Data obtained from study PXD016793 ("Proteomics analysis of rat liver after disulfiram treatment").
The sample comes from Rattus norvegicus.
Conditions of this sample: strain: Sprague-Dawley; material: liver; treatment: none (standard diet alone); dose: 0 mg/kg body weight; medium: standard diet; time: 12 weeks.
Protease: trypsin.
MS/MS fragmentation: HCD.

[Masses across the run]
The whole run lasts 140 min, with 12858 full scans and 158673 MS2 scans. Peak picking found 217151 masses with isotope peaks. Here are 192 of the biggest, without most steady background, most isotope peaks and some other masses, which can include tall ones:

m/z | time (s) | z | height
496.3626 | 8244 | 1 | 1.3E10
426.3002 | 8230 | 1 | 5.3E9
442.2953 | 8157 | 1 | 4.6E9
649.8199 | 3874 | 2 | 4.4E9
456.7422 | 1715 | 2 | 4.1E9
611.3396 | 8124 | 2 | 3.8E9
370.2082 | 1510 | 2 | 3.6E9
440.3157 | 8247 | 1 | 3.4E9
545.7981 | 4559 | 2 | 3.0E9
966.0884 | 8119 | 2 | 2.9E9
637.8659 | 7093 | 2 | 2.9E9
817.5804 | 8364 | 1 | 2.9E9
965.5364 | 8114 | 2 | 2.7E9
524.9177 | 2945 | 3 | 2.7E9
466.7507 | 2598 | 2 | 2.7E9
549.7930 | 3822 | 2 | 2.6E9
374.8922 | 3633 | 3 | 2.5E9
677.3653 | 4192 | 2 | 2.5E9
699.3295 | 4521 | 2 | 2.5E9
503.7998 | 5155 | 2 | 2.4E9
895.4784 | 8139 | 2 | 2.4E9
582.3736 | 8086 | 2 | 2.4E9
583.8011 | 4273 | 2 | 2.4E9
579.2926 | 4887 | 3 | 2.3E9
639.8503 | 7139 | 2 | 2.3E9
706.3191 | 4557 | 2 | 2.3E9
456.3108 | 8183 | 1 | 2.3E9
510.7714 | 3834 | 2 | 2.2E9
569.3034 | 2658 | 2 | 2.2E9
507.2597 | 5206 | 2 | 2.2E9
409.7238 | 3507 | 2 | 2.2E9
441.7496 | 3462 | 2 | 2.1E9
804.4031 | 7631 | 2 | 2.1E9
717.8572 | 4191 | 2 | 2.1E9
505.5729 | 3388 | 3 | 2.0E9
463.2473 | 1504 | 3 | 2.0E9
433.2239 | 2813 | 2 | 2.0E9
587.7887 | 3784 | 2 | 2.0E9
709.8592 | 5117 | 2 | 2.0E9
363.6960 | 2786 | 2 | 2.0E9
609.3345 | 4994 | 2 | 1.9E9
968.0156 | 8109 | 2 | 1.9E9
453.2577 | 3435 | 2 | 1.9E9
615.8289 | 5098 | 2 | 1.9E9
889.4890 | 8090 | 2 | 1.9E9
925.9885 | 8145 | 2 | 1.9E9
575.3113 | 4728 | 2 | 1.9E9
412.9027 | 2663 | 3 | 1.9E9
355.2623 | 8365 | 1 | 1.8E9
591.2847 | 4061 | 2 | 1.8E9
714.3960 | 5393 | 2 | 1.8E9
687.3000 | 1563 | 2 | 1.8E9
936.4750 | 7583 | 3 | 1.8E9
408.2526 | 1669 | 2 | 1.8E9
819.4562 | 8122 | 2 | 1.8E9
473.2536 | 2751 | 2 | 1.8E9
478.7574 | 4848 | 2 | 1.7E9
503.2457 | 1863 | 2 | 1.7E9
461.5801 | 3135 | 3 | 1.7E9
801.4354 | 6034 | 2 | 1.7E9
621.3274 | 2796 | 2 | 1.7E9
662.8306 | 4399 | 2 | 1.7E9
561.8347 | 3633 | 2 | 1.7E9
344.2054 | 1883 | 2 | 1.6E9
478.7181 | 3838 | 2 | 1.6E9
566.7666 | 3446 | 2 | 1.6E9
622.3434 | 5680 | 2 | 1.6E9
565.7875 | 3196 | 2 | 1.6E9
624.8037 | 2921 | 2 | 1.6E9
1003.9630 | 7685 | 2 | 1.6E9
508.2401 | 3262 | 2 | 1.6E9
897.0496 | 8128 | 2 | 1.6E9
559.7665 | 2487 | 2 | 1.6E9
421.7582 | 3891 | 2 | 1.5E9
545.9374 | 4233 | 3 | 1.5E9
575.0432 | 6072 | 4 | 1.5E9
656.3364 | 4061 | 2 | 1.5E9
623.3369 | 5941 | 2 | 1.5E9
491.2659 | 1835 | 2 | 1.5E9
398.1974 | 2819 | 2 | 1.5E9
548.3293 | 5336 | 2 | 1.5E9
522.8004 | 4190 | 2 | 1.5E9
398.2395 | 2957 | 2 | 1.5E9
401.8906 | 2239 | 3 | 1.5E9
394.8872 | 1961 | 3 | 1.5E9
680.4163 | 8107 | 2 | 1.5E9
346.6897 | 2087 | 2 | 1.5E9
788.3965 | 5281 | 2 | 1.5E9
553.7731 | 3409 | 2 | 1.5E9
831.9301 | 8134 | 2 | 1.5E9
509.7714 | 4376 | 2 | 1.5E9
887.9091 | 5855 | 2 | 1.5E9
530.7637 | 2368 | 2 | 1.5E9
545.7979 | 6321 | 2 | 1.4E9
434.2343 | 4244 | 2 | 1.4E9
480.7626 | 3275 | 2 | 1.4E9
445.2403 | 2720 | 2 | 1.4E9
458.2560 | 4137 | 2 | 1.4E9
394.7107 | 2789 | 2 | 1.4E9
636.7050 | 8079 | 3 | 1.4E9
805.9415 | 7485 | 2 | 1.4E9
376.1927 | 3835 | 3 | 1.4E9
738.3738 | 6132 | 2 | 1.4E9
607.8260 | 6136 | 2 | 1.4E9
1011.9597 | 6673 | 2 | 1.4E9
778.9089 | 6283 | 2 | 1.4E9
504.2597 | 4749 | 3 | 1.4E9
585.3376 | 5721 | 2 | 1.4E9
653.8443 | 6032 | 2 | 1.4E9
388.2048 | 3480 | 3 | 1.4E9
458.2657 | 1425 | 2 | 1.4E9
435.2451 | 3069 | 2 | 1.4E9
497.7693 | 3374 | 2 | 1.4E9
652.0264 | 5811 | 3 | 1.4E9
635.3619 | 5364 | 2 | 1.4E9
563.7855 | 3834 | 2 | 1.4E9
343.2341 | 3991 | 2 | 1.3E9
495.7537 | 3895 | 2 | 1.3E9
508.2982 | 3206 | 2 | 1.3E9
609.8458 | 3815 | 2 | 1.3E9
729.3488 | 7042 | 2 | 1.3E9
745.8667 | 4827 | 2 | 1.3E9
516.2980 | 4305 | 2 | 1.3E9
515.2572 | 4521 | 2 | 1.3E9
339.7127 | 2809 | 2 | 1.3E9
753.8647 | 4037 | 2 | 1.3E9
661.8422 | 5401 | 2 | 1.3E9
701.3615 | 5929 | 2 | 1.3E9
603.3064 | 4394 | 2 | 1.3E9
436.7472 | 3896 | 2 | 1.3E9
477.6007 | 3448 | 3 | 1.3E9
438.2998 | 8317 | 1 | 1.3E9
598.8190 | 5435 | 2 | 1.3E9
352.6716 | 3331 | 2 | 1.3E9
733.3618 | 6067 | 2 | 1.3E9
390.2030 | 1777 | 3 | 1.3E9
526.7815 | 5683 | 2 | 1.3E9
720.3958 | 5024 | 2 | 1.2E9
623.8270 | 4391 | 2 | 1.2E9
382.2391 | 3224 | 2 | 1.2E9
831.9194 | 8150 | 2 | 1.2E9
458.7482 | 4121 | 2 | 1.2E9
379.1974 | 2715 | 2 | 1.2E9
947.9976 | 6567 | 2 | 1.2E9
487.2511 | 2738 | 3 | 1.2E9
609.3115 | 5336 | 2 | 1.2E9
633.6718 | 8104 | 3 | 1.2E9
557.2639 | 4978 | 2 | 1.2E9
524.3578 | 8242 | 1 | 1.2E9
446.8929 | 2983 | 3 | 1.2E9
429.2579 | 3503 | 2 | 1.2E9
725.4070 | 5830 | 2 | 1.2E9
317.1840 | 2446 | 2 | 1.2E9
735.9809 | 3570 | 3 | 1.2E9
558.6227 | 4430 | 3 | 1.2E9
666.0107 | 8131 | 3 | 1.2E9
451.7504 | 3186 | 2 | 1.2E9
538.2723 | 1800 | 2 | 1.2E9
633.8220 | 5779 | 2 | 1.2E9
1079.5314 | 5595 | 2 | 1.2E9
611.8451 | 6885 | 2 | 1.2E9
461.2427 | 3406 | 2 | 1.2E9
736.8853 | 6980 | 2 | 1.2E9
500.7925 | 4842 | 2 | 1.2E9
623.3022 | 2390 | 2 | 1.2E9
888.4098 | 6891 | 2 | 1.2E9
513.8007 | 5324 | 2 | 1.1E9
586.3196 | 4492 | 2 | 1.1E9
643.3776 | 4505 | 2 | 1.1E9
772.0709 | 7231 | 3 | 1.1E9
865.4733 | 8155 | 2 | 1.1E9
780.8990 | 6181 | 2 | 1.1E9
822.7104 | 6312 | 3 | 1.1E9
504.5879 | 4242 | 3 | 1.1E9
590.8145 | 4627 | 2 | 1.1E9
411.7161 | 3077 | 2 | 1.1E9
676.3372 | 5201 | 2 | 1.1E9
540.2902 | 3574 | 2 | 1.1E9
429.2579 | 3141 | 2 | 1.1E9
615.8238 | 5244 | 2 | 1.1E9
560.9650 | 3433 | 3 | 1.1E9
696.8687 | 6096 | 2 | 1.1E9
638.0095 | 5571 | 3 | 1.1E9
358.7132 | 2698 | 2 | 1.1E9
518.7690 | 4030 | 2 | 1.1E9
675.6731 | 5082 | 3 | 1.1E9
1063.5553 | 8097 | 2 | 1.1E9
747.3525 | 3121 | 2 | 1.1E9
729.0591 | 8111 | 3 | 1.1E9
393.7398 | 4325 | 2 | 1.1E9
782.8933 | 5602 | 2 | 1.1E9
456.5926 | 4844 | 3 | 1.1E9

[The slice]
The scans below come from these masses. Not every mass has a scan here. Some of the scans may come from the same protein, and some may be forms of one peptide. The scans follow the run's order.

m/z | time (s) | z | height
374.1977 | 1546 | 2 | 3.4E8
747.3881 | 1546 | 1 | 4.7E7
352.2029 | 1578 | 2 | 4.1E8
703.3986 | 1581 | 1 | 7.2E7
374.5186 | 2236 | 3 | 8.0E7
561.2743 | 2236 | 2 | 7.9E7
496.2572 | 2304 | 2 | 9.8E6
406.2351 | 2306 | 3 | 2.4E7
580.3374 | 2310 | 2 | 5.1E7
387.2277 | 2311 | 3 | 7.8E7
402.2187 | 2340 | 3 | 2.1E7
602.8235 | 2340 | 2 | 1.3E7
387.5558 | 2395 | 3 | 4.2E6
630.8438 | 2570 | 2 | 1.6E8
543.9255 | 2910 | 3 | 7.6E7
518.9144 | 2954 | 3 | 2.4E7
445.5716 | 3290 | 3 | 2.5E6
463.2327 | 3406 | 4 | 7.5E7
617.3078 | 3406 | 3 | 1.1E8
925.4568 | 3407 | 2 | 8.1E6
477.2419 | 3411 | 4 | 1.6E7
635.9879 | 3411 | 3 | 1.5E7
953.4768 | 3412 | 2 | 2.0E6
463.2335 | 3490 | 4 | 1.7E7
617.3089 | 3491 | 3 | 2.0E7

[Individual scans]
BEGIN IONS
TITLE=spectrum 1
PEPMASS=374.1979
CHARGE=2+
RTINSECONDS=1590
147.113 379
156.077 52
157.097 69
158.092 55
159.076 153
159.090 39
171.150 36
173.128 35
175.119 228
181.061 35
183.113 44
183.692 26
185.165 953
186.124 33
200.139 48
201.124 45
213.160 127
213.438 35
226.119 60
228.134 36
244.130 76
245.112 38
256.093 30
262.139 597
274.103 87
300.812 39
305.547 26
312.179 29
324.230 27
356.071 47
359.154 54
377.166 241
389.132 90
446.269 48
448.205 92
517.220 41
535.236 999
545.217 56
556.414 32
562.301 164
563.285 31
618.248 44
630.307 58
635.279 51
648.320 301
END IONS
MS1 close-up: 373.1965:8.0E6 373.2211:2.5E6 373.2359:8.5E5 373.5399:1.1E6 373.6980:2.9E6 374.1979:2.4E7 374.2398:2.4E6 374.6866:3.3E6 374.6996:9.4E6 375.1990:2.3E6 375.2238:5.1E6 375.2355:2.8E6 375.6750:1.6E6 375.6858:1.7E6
Peptide: VLSADDK [very high, 99%]
Peak identities: 147.11 [y1], 159.08 [int(SA)], 173.13 [int(LS-CO)], 183.11 [int(LS-H2O)], 185.17 [a2], 201.12 [int(LS)], 213.16 [b2], 244.13 [y2-H2O], 245.11 [y2-NH3], 256.09 [int(SAD-H2O)], 262.14 [y2], 274.10 [int(SAD)], 359.15 [y3-H2O], 377.17 [y3], 389.13 [int(SADD)], 448.21 [y4], 517.22 [y5-H2O], 535.24 [y5], 630.31 [y6-H2O], 648.32 [y6]

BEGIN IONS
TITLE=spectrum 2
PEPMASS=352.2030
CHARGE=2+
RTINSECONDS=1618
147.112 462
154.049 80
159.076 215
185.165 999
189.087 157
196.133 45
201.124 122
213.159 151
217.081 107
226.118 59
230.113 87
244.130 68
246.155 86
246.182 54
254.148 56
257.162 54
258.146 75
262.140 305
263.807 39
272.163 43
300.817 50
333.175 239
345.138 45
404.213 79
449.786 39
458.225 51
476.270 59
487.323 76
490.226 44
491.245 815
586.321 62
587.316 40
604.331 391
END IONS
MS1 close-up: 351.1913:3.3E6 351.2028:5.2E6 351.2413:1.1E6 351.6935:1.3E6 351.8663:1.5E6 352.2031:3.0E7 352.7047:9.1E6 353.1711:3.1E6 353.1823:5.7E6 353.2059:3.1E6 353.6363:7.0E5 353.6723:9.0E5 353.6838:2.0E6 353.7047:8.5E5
Peptide: VLSAADK [high, 95%]
Peak identities: 147.11 [y1], 159.08 [int(SA)], 185.17 [a2], 201.12 [int(LS)], 213.16 [b2], 230.11 [int(SAA)], 244.13 [y2-H2O], 262.14 [y2], 333.18 [y3], 345.14 [int(SAAD)], 404.21 [y4], 491.25 [y5], 586.32 [y6-H2O], 604.33 [y6]

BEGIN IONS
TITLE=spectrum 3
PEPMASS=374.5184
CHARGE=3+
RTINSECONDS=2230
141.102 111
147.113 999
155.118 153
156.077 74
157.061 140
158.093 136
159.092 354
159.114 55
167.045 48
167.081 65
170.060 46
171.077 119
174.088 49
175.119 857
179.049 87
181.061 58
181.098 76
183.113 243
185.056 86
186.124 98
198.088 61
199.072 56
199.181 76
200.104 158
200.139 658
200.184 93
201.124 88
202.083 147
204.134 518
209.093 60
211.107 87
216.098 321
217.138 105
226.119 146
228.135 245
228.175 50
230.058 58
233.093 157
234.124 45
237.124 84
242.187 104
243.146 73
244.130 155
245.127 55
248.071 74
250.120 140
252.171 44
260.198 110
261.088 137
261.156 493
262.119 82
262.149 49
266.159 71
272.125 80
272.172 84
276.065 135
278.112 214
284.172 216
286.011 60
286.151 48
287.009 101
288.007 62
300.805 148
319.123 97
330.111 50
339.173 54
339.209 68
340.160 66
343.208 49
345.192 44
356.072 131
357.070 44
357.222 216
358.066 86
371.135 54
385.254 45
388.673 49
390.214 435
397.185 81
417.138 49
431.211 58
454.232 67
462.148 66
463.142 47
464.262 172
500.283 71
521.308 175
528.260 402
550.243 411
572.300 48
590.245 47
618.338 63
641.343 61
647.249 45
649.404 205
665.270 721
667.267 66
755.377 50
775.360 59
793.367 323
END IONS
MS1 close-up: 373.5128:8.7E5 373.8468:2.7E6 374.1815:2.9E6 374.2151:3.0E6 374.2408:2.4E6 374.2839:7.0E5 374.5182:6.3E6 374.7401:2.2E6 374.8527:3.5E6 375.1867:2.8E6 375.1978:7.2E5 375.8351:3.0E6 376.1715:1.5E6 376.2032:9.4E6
Peptide: TNIKN[+0.9840]C[+57.0215]WGK [very high, 99%]
Peak identities: 147.11 [y1], 159.09 [imm. W], 186.12 [y2-H2O], 198.09 [b2-H2O], 199.07 [b2-NH3], 204.13 [y2], 216.10 [b2], 388.67 [y6-NH3²⁺], 390.21 [y3], 397.19 [y6²⁺], 550.24 [y4], 572.30 [b5], 665.27 [y5], 793.37 [y6]

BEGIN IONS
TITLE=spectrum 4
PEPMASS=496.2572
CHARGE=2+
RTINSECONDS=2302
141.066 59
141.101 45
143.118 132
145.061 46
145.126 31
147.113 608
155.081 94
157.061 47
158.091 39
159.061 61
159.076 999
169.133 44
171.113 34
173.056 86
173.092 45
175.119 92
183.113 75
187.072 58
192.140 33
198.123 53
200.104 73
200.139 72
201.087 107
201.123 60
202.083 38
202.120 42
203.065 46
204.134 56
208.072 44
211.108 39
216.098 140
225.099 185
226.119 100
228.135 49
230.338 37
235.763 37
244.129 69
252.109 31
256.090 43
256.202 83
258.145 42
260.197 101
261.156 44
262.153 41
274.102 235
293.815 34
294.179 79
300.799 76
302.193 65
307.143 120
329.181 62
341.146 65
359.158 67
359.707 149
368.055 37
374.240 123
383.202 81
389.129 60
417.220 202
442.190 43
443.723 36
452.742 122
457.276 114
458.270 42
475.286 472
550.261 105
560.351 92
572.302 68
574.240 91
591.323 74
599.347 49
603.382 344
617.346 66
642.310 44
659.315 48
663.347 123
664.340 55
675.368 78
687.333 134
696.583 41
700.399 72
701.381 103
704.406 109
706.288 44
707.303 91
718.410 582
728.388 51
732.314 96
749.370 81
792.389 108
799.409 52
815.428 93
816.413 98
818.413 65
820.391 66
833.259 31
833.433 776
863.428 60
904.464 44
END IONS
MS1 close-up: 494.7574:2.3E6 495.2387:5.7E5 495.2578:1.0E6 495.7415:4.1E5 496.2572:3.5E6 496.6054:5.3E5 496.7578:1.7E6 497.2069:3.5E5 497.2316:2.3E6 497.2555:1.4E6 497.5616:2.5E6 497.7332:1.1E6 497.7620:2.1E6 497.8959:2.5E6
Peptide: SADDKTNIK [very high, 99%]
Peak identities: 141.07 [b2-H2O], 147.11 [y1], 159.08 [b2], 187.07 [int(AD)], 200.14 [int(NI-CO)], 216.10 [int(TN)], 228.14 [int(NI)], 244.13 [int(DK)], 256.09 [b3-H2O], 260.20 [y2], 274.10 [b3], 302.19 [y5²⁺], 329.18 [int(TNI)], 359.71 [y6²⁺], 374.24 [y3], 389.13 [b4], 417.22 [y7²⁺], 452.74 [y8²⁺], 457.28 [y4-H2O], 475.29 [y4], 603.38 [y5], 700.40 [y6-H2O], 701.38 [y6-NH3], 718.41 [y6], 732.31 [b7], 815.43 [y7-H2O], 816.41 [y7-NH3], 833.43 [y7], 904.46 [y8]

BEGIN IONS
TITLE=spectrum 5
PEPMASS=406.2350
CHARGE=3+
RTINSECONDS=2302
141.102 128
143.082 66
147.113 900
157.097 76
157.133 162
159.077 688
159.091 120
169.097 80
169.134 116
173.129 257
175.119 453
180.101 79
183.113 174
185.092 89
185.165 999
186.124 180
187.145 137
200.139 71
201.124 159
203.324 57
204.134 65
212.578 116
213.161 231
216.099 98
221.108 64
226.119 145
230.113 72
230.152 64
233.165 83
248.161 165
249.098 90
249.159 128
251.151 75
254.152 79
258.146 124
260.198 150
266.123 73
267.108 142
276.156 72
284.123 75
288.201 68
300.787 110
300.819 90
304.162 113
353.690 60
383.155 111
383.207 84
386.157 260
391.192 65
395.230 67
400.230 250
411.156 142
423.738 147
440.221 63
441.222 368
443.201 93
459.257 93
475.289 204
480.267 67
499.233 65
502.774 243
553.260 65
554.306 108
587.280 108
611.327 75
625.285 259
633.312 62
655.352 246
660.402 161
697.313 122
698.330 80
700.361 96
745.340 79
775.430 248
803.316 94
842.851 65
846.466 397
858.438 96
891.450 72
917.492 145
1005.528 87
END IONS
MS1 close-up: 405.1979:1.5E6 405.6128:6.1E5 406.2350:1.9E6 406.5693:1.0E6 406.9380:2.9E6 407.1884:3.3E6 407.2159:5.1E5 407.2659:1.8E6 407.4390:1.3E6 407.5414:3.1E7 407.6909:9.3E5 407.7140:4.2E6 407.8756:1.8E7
Relative to scan 2, the neutral mass is about 513.29 Da heavier. Recurring here: scan 2's b2 and y1. Shifted by that mass: scan 2's y2 to 775.43 (y6 here), y3 to 846.47 (y7 here), y4 to 917.49 (y8 here).
Peptide: VLSAADK[+57.0215]TNIK [moderate, 75%]; else something else [very low, 25%]
Peak identities: 147.11 [y1], 185.17 [a2], 213.16 [b2], 230.11 [int(SAA)], 260.20 [y2], 400.23 [parent-H2O³⁺], 423.74 [y7²⁺], 459.26 [y8²⁺], 475.29 [y4], 502.77 [y9²⁺], 660.40 [y5], 775.43 [y6], 846.47 [y7], 917.49 [y8]

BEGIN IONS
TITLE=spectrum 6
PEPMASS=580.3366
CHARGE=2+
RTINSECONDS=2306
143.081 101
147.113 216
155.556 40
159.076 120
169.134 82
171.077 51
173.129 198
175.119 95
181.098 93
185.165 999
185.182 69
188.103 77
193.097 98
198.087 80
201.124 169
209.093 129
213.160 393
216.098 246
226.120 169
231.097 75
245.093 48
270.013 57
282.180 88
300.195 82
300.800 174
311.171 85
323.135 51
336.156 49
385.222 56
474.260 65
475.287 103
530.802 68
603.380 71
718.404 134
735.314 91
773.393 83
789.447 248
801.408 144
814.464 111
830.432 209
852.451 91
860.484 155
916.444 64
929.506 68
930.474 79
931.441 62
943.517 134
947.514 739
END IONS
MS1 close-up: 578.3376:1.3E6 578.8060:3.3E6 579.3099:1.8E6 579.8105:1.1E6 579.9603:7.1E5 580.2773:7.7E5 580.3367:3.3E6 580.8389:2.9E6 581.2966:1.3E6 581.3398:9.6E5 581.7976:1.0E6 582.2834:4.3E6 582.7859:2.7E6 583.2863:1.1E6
Relative to scan 2, this peptide measures about 456.27 Da heavier. Recurring here: that scan's b2 and y1. Shifted by that mass: that scan's y2 to 718.40 (y6 here), y3 to 789.45 (y7 here), y4 to 860.48 (y8 here), y5 to 947.51 (y9 here).
Peptide: VLSAADKTNIK [very high, 99%]
Peak identities: 143.08 [int(AA)], 147.11 [y1], 159.08 [int(SA)], 173.13 [int(LS-CO)], 185.17 [a2], 188.10 [int(TN-CO)], 198.09 [int(TN-H2O)], 201.12 [int(LS)], 213.16 [b2], 216.10 [int(TN)], 282.18 [b3-H2O], 300.20 [b3], 474.26 [y9²⁺], 475.29 [y4], 530.80 [y10²⁺], 603.38 [y5], 718.40 [y6], 789.45 [y7], 860.48 [y8], 929.51 [y9-H2O], 947.51 [y9]

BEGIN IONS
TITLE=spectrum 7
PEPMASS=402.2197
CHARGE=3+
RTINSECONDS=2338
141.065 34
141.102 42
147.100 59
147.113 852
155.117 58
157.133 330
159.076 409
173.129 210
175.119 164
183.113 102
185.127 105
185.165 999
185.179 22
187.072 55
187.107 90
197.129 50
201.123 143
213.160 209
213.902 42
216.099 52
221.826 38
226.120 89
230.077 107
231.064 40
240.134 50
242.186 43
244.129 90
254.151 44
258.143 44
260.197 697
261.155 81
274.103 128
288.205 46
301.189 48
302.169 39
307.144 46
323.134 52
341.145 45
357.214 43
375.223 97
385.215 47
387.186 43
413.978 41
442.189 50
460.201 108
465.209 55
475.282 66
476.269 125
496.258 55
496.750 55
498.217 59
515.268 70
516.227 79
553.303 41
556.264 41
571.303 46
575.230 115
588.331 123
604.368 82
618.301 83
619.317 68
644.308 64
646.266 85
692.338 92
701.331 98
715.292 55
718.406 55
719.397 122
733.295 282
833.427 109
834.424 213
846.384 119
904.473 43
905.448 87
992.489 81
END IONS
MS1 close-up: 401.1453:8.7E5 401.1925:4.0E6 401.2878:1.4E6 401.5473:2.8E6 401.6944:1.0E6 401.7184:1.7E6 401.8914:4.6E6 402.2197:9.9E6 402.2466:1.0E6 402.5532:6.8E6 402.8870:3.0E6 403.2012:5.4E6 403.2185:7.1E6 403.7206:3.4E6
Compared with scan 1, this peptide measures about 457.26 Da heavier. The peaks in common include that scan's b2 and y1. Shifted by that mass: scan 1's y2 to 719.40 (y6 here), y3 to 834.42 (y7 here), y4 to 905.45 (y8 here), y5 to 992.49 (y9 here).
Peptide: VLSADDKTN[+0.9840]IK [very high, 99%]
Peak identities: 141.07 [int(SA-H2O)], 147.11 [y1], 159.08 [int(SA)], 173.13 [int(LS-CO)], 183.11 [int(LS-H2O)], 185.17 [a2], 187.07 [int(AD)], 201.12 [int(LS)], 213.16 [b2], 242.19 [y2-H2O], 244.13 [int(DK)], 260.20 [y2], 274.10 [int(SAD)], 357.21 [y3-H2O], 375.22 [y3], 387.19 [int(LSAD)], 460.20 [int(DDKT)], 476.27 [y4], 496.75 [y9²⁺], 604.37 [y5], 719.40 [y6], 834.42 [y7], 905.45 [y8], 992.49 [y9]

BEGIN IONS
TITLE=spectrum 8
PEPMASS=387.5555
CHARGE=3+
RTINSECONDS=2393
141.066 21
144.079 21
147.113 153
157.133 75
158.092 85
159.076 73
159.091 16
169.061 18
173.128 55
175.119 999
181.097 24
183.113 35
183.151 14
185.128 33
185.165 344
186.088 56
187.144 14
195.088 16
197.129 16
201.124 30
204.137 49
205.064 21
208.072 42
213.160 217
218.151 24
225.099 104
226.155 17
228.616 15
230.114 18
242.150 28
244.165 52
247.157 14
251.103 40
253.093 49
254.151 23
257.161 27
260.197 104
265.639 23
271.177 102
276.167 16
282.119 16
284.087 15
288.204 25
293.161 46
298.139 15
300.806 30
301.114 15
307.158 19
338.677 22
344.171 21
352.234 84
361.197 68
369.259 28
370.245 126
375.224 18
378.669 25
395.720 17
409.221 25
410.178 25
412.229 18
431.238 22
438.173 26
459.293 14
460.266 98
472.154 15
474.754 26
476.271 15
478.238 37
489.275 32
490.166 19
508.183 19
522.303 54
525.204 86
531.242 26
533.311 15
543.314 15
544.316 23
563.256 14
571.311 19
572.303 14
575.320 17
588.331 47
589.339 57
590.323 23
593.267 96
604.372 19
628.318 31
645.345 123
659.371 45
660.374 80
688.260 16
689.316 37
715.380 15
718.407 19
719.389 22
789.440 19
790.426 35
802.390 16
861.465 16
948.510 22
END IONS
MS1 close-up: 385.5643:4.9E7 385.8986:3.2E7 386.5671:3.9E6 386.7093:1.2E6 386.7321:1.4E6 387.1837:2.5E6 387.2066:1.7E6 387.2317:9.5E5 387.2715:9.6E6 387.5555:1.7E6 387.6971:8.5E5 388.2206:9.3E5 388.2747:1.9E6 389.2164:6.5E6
Against scan 6, this peptide measures about 0.99 Da heavier. Shared peaks include that scan's b2 and y1. Moved by the same mass: scan 6's y4 to 476.27, y5 to 604.37, y6 to 719.39, y7 to 790.43, y8 to 861.47.
Peptide: VLSAADKTN[+0.9840]IK [very high, 99%]
Peak identities: 147.11 [y1], 185.17 [a2], 213.16 [b2], 230.11 [int(SAA)], 260.20 [y2], 375.22 [y3], 395.72 [y7²⁺], 431.24 [y8²⁺], 474.75 [y9²⁺], 476.27 [y4], 604.37 [y5], 719.39 [y6], 790.43 [y7], 861.47 [y8], 948.51 [y9]

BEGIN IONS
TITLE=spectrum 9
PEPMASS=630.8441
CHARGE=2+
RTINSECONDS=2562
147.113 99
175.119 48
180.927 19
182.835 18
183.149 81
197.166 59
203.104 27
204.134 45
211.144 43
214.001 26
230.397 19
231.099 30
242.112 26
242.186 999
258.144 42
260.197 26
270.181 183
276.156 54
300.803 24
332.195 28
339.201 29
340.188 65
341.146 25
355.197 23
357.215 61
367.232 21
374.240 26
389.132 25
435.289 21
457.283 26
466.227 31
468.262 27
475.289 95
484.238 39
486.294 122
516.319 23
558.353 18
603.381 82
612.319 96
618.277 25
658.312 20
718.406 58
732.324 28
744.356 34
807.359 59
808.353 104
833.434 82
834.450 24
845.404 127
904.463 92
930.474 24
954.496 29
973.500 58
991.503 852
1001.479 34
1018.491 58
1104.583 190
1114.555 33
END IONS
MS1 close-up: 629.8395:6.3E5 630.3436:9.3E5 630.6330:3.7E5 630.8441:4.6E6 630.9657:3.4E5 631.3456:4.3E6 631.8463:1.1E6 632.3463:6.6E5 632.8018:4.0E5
Relative to scan 4, the neutral mass is about 269.17 Da heavier. Shared peaks include that scan's y1, y2, y3, y4, y5, y6, y7 and y8. Shifted by that mass: that scan's b4 to 658.31 (b6 here), b7 to 1001.48 (b9 here).
Peptide: [+57.0215]-VLSADDKTNIK [moderate, 80%]; else something else [very low, 20%]
Peak identities: 147.11 [y1], 242.19 [a2], 260.20 [y2], 270.18 [b2], 339.20 [b3-H2O], 357.22 [b3], 374.24 [y3], 389.13 [int(SADD)], 457.28 [y4-H2O], 475.29 [y4], 603.38 [y5], 658.31 [b6], 718.41 [y6], 833.43 [y7], 904.46 [y8], 973.50 [y9-H2O], 991.50 [y9], 1001.48 [b9], 1104.58 [y10], 1114.56 [b10]

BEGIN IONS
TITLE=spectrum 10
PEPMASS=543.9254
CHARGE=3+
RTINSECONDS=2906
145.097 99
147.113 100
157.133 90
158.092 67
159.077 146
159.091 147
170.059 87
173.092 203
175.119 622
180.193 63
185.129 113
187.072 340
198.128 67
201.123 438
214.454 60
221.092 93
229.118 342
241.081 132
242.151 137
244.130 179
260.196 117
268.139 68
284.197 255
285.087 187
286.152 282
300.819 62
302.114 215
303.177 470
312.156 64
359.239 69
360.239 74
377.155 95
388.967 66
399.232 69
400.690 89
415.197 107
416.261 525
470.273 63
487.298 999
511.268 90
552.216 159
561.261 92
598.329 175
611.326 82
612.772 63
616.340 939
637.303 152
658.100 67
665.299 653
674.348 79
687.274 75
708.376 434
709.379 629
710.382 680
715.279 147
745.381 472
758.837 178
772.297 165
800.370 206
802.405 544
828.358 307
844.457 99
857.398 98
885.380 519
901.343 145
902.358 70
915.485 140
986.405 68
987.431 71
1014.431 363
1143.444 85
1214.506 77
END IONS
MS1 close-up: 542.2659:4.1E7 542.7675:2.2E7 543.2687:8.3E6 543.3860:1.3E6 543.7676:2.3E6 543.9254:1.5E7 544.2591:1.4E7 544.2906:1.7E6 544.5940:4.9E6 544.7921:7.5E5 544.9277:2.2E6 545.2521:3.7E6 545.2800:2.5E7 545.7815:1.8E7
Peptide: IGGH[+57.0215]GGEYGEEALQR [low, 60%]; else IGGHGGE[+57.0215]YGEEALQR [very low, 5%]; else something else [very low, 35%]
Peak identities under the best match: 157.13 [int(AL-CO)], 158.09 [y1-NH3], 159.08 [int(GE-CO)], 175.12 [y1], 185.13 [int(AL)], 187.07 [int(GE)], 221.09 [int(YG)], 242.15 [int(LQ)], 286.15 [y2-NH3], 303.18 [y2], 399.23 [y3-NH3], 416.26 [y3], 470.27 [y4-NH3], 487.30 [y4], 598.33 [y5-H2O], 616.34 [y5], 637.30 [a7], 665.30 [b7], 745.38 [y6], 758.84 [y14²⁺], 800.37 [a8], 802.41 [y7], 828.36 [b8], 885.38 [b9], 1014.43 [b10], 1214.51 [b12]

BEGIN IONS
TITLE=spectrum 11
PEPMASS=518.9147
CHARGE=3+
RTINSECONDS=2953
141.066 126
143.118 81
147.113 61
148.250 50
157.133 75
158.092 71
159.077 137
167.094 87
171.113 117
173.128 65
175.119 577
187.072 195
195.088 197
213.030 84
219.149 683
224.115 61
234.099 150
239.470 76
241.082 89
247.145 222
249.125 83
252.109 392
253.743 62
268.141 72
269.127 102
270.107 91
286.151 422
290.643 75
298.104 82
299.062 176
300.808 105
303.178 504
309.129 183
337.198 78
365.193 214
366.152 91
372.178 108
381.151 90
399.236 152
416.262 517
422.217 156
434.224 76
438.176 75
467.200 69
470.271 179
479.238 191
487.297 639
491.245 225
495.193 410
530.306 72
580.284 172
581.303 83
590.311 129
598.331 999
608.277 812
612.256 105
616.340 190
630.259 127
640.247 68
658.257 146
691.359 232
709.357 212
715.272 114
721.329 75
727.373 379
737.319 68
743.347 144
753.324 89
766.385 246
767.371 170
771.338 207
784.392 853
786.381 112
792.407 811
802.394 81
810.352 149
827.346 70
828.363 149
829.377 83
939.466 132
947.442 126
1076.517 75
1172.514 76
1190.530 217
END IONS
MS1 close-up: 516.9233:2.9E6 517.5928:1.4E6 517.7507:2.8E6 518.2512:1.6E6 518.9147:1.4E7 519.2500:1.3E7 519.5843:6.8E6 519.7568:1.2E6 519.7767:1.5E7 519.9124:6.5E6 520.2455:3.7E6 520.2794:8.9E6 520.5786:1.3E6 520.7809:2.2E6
Peptide: IGGHGGEYGEE[-18.0106]ALQR [low, 45%]; else IGGHGGEYGE[-18.0106]EALQR [low, 40%]
Peak identities under the best match: 143.12 [a2], 158.09 [y1-NH3], 159.08 [int(GE-CO)], 167.09 [int(GH-CO)], 171.11 [b2], 175.12 [y1], 187.07 [int(GE)], 195.09 [int(GH)], 241.08 [int(EE[-18.0106])], 252.11 [int(GGH)], 286.15 [y2-NH3], 298.10 [int(GEE[-18.0106])], 303.18 [y2], 309.13 [int(GGHG)], 337.20 [a4], 365.19 [b4], 381.15 [int(HGGE)], 399.24 [y3-NH3], 416.26 [y3], 422.22 [b5], 470.27 [y4-NH3], 479.24 [b6], 487.30 [y4], 580.28 [a7], 581.30 [y5-NH3], 598.33 [y5], 608.28 [b7], 709.36 [y6-H2O], 721.33 [y14²⁺], 727.37 [y6], 743.35 [a8], 753.32 [b8-H2O], 766.39 [y7-H2O], 767.37 [y7-NH3], 771.34 [b8], 784.39 [y7], 810.35 [b9-H2O], 828.36 [b9], 947.44 [y8], 1076.52 [y9], 1172.51 [y11-H2O], 1190.53 [y11]

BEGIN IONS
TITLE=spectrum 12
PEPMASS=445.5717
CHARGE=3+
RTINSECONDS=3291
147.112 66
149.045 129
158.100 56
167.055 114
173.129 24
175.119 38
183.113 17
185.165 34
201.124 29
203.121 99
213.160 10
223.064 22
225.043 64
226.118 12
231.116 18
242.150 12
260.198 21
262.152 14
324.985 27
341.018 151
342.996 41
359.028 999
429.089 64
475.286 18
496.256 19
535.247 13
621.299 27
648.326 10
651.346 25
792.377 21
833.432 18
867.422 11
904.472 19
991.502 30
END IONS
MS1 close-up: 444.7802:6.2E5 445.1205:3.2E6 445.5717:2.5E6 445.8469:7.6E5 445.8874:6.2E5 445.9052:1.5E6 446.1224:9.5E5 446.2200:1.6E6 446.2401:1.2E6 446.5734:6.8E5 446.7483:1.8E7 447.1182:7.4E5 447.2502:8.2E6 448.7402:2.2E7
Relative to scan 4, the neutral mass is about 343.19 Da heavier. The peaks in common include scan 4's y1, y2, y4, y7 and y8.
Peptide: MVLSADDKTNIK [high, 90%]
Peak identities: 147.11 [y1], 203.12 [a2], 231.12 [b2], 260.20 [y2], 475.29 [y4], 496.26 [y9²⁺], 833.43 [y7], 904.47 [y8], 991.50 [y9]

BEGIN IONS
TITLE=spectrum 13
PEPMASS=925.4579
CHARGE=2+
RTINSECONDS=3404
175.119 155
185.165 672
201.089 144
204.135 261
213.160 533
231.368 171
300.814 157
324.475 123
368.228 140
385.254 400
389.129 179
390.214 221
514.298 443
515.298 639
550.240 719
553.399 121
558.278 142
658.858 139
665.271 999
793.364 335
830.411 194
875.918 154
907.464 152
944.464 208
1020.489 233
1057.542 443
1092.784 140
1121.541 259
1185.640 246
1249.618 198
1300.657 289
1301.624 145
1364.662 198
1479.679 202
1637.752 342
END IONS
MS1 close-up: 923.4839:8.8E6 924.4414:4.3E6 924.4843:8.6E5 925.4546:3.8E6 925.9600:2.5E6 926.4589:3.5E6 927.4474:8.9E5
Compared with scan 7, the neutral mass is about 645.26 Da heavier. The peaks in common include that scan's b2. Shifted by that mass: that scan's y3 to 1020.49 (y8 here), y4 to 1121.54 (y9 here), y5 to 1249.62 (y10 here), y6 to 1364.66 (y11 here), y7 to 1479.68 (y12 here).
Peptide: VLSADDKTNIKN[+0.9840]C[+57.0215]WGK [very high, 99%]
Peak identities: 185.17 [a2], 204.14 [y2], 213.16 [b2], 389.13 [int(SADD)], 390.21 [y3], 550.24 [y4], 665.27 [y5], 793.36 [y6], 830.41 [b8], 875.92 [y15²⁺], 944.46 [b9], 1020.49 [y8], 1057.54 [b10], 1121.54 [y9], 1185.64 [b11], 1249.62 [y10], 1300.66 [b12], 1364.66 [y11], 1479.68 [y12], 1637.75 [y14]

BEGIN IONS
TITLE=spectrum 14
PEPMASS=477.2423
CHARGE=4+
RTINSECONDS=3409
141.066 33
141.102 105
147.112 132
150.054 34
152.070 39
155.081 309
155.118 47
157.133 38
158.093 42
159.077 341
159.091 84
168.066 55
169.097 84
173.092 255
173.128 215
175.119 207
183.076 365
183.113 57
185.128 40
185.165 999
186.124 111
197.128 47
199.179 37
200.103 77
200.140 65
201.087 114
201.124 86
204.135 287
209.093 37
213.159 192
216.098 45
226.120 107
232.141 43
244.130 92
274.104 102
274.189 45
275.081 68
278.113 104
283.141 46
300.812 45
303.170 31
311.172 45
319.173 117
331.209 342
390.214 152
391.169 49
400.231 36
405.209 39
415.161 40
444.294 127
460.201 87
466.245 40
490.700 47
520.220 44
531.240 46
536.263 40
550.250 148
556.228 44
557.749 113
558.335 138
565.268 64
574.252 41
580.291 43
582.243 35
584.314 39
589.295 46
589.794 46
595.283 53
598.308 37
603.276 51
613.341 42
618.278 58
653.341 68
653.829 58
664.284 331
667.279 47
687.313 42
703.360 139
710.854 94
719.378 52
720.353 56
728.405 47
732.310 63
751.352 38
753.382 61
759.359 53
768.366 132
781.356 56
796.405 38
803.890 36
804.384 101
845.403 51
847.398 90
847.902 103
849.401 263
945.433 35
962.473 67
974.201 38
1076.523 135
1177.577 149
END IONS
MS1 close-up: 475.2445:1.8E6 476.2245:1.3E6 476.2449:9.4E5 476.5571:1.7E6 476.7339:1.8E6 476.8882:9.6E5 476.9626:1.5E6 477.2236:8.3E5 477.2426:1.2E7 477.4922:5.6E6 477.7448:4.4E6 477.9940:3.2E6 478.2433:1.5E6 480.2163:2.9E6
Relative to scan 13, this peptide measures about 56.04 Da heavier. Recurring here: that scan's b2, y2, y3 and y4. Shifted by that mass: that scan's y6 to 849.40, y8 to 1076.52, y9 to 1177.58.
Peptide: VLSADDKTNIK[+57.0215]NC[+57.0215]WGK [high, 90%]
Peak identities: 147.11 [y1], 159.09 [imm. W], 185.17 [a2], 186.12 [y2-H2O], 204.14 [y2], 213.16 [b2], 274.10 [int(SAD)], 390.21 [y3], 460.20 [int(DDKT)], 536.26 [y13³⁺], 550.25 [y4], 565.27 [y14³⁺], 580.29 [y9-H2O²⁺], 589.30 [y9²⁺], 589.79 [y9²⁺ isotope], 653.34 [y10²⁺], 664.28 [y5], 710.85 [y11²⁺], 759.36 [y12-H2O²⁺], 768.37 [y12²⁺], 803.89 [y13²⁺], 847.40 [y14²⁺], 847.90 [y14²⁺ isotope], 849.40 [y6], 962.47 [y7], 1076.52 [y8], 1177.58 [y9]

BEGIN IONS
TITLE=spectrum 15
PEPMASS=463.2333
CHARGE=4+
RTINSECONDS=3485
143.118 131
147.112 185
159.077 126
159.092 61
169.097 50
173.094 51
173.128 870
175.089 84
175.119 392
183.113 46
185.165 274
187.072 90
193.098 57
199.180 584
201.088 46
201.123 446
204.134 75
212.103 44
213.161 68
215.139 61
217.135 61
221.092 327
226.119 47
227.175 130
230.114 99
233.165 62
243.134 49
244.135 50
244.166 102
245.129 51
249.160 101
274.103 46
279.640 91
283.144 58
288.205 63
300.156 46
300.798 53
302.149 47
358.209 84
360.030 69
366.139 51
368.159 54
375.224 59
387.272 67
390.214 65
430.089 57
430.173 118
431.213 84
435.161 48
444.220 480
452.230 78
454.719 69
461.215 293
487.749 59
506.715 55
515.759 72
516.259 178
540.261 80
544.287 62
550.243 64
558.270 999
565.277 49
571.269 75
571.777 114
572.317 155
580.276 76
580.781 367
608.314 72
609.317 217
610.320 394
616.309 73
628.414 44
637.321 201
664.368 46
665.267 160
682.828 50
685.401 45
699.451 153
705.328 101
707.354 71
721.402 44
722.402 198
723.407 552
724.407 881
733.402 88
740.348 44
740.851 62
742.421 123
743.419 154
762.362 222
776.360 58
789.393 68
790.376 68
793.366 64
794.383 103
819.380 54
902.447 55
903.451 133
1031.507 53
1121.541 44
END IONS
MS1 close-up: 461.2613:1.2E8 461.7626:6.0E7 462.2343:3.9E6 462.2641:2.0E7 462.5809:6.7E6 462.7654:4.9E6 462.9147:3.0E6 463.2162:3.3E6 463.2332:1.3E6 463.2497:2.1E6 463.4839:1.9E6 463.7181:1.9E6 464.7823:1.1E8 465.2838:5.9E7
The same neutral mass as scan 13, in a different charge state. Recurring here: that scan's b2, y2, y3, y4, y5, y6 and y9.
Peptide: VLSADDKTNIKN[+0.9840]C[+57.0215]WGK [high, 90%]
Peak identities: 147.11 [y1], 159.09 [imm. W], 185.17 [a2], 204.13 [y2], 213.16 [b2], 390.21 [y3], 550.24 [y4], 616.31 [y10-H2O²⁺], 665.27 [y5], 682.83 [y11²⁺], 740.35 [y12²⁺], 740.85 [y12²⁺ isotope], 793.37 [y6], 819.38 [y14²⁺], 1121.54 [y9]

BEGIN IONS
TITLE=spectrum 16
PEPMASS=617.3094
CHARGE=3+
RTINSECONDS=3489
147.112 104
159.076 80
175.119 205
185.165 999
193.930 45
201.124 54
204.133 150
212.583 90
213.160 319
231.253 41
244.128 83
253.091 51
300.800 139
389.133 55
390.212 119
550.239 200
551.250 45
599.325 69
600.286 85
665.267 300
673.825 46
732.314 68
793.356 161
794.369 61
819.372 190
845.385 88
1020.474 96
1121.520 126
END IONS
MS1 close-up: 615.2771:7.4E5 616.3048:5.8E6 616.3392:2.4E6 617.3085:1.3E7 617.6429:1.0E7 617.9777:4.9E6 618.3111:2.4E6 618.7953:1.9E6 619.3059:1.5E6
Same neutral mass as scan 15, in a different charge state and at about the same time. Shared peaks include scan 15's y1, y2, y3, y4, y5, y6, y9 and y14²⁺.
Peptide: VLSADDKTNIKN[+0.9840]C[+57.0215]WGK [very high, 99%]
Peak identities: 147.11 [y1], 159.08 [int(SA)], 185.17 [a2], 201.12 [int(LS)], 204.13 [y2], 213.16 [b2], 244.13 [int(DK)], 390.21 [y3], 550.24 [y4], 665.27 [y5], 673.83 [y11-H2O²⁺], 793.36 [y6], 819.37 [y14²⁺], 1020.47 [y8], 1121.52 [y9]

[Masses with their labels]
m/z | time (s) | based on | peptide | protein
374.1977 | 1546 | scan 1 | VLSADDK | Hba1 (or a close relative)
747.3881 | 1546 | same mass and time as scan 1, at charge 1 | VLSADDK | Hba1 (or a close relative)
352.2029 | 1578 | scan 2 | VLSAADK | a variant or close relative of Hba1
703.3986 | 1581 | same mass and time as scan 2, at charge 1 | VLSAADK | a variant or close relative of Hba1
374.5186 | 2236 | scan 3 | TNIKN[+0.9840]C[+57.0215]WGK | Hba1 (or a close relative)
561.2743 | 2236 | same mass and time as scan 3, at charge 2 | TNIKN[+0.9840]C[+57.0215]WGK | Hba1 (or a close relative)
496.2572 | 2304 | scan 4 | SADDKTNIK | Hba1 (or a close relative)
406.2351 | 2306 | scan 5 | VLSAADK[+57.0215]TNIK (uncertain) | a variant or close relative of Hba1, if the peptide is right
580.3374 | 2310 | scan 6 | VLSAADKTNIK | a variant or close relative of Hba1
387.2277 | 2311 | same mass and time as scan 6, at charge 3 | VLSAADKTNIK | a variant or close relative of Hba1
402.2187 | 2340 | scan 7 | VLSADDKTN[+0.9840]IK | Hba1 (or a close relative)
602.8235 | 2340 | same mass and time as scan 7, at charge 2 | VLSADDKTN[+0.9840]IK | Hba1 (or a close relative)
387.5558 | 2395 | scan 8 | VLSAADKTN[+0.9840]IK | a variant or close relative of Hba1
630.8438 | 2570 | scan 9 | [+57.0215]-VLSADDKTNIK (uncertain) | Hba1 (or a close relative), if the peptide is right
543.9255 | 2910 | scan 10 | IGGH[+57.0215]GGEYGEEALQR (uncertain) | Hba1 (or a close relative), if the peptide is right
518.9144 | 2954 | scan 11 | IGGHGGEYGEE[-18.0106]ALQR (site uncertain) | Hba1 (or a close relative)
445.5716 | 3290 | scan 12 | MVLSADDKTNIK | Hba1 (or a close relative)
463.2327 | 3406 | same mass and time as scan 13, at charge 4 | VLSADDKTNIKN[+0.9840]C[+57.0215]WGK | Hba1 (or a close relative)
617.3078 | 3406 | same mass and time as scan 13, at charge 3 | VLSADDKTNIKN[+0.9840]C[+57.0215]WGK | Hba1 (or a close relative)
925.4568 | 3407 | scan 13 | VLSADDKTNIKN[+0.9840]C[+57.0215]WGK | Hba1 (or a close relative)
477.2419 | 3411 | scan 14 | VLSADDKTNIK[+57.0215]NC[+57.0215]WGK | Hba1 (or a close relative)
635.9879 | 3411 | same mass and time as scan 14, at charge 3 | VLSADDKTNIK[+57.0215]NC[+57.0215]WGK | Hba1 (or a close relative)
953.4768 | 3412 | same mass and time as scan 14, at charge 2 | VLSADDKTNIK[+57.0215]NC[+57.0215]WGK | Hba1 (or a close relative)
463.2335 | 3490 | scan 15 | VLSADDKTNIKN[+0.9840]C[+57.0215]WGK | Hba1 (or a close relative)
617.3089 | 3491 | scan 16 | VLSADDKTNIKN[+0.9840]C[+57.0215]WGK | Hba1 (or a close relative)

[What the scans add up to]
- Scans 1, 2, 3, 4, 6, 7, 8, 11, 12, 13, 14, 15 and 16: 9 peptides of Hemoglobin subunit alpha-1/2 (Hba1, P01946) or of its close relatives. Scans 5, 9 and 10 may belong here too.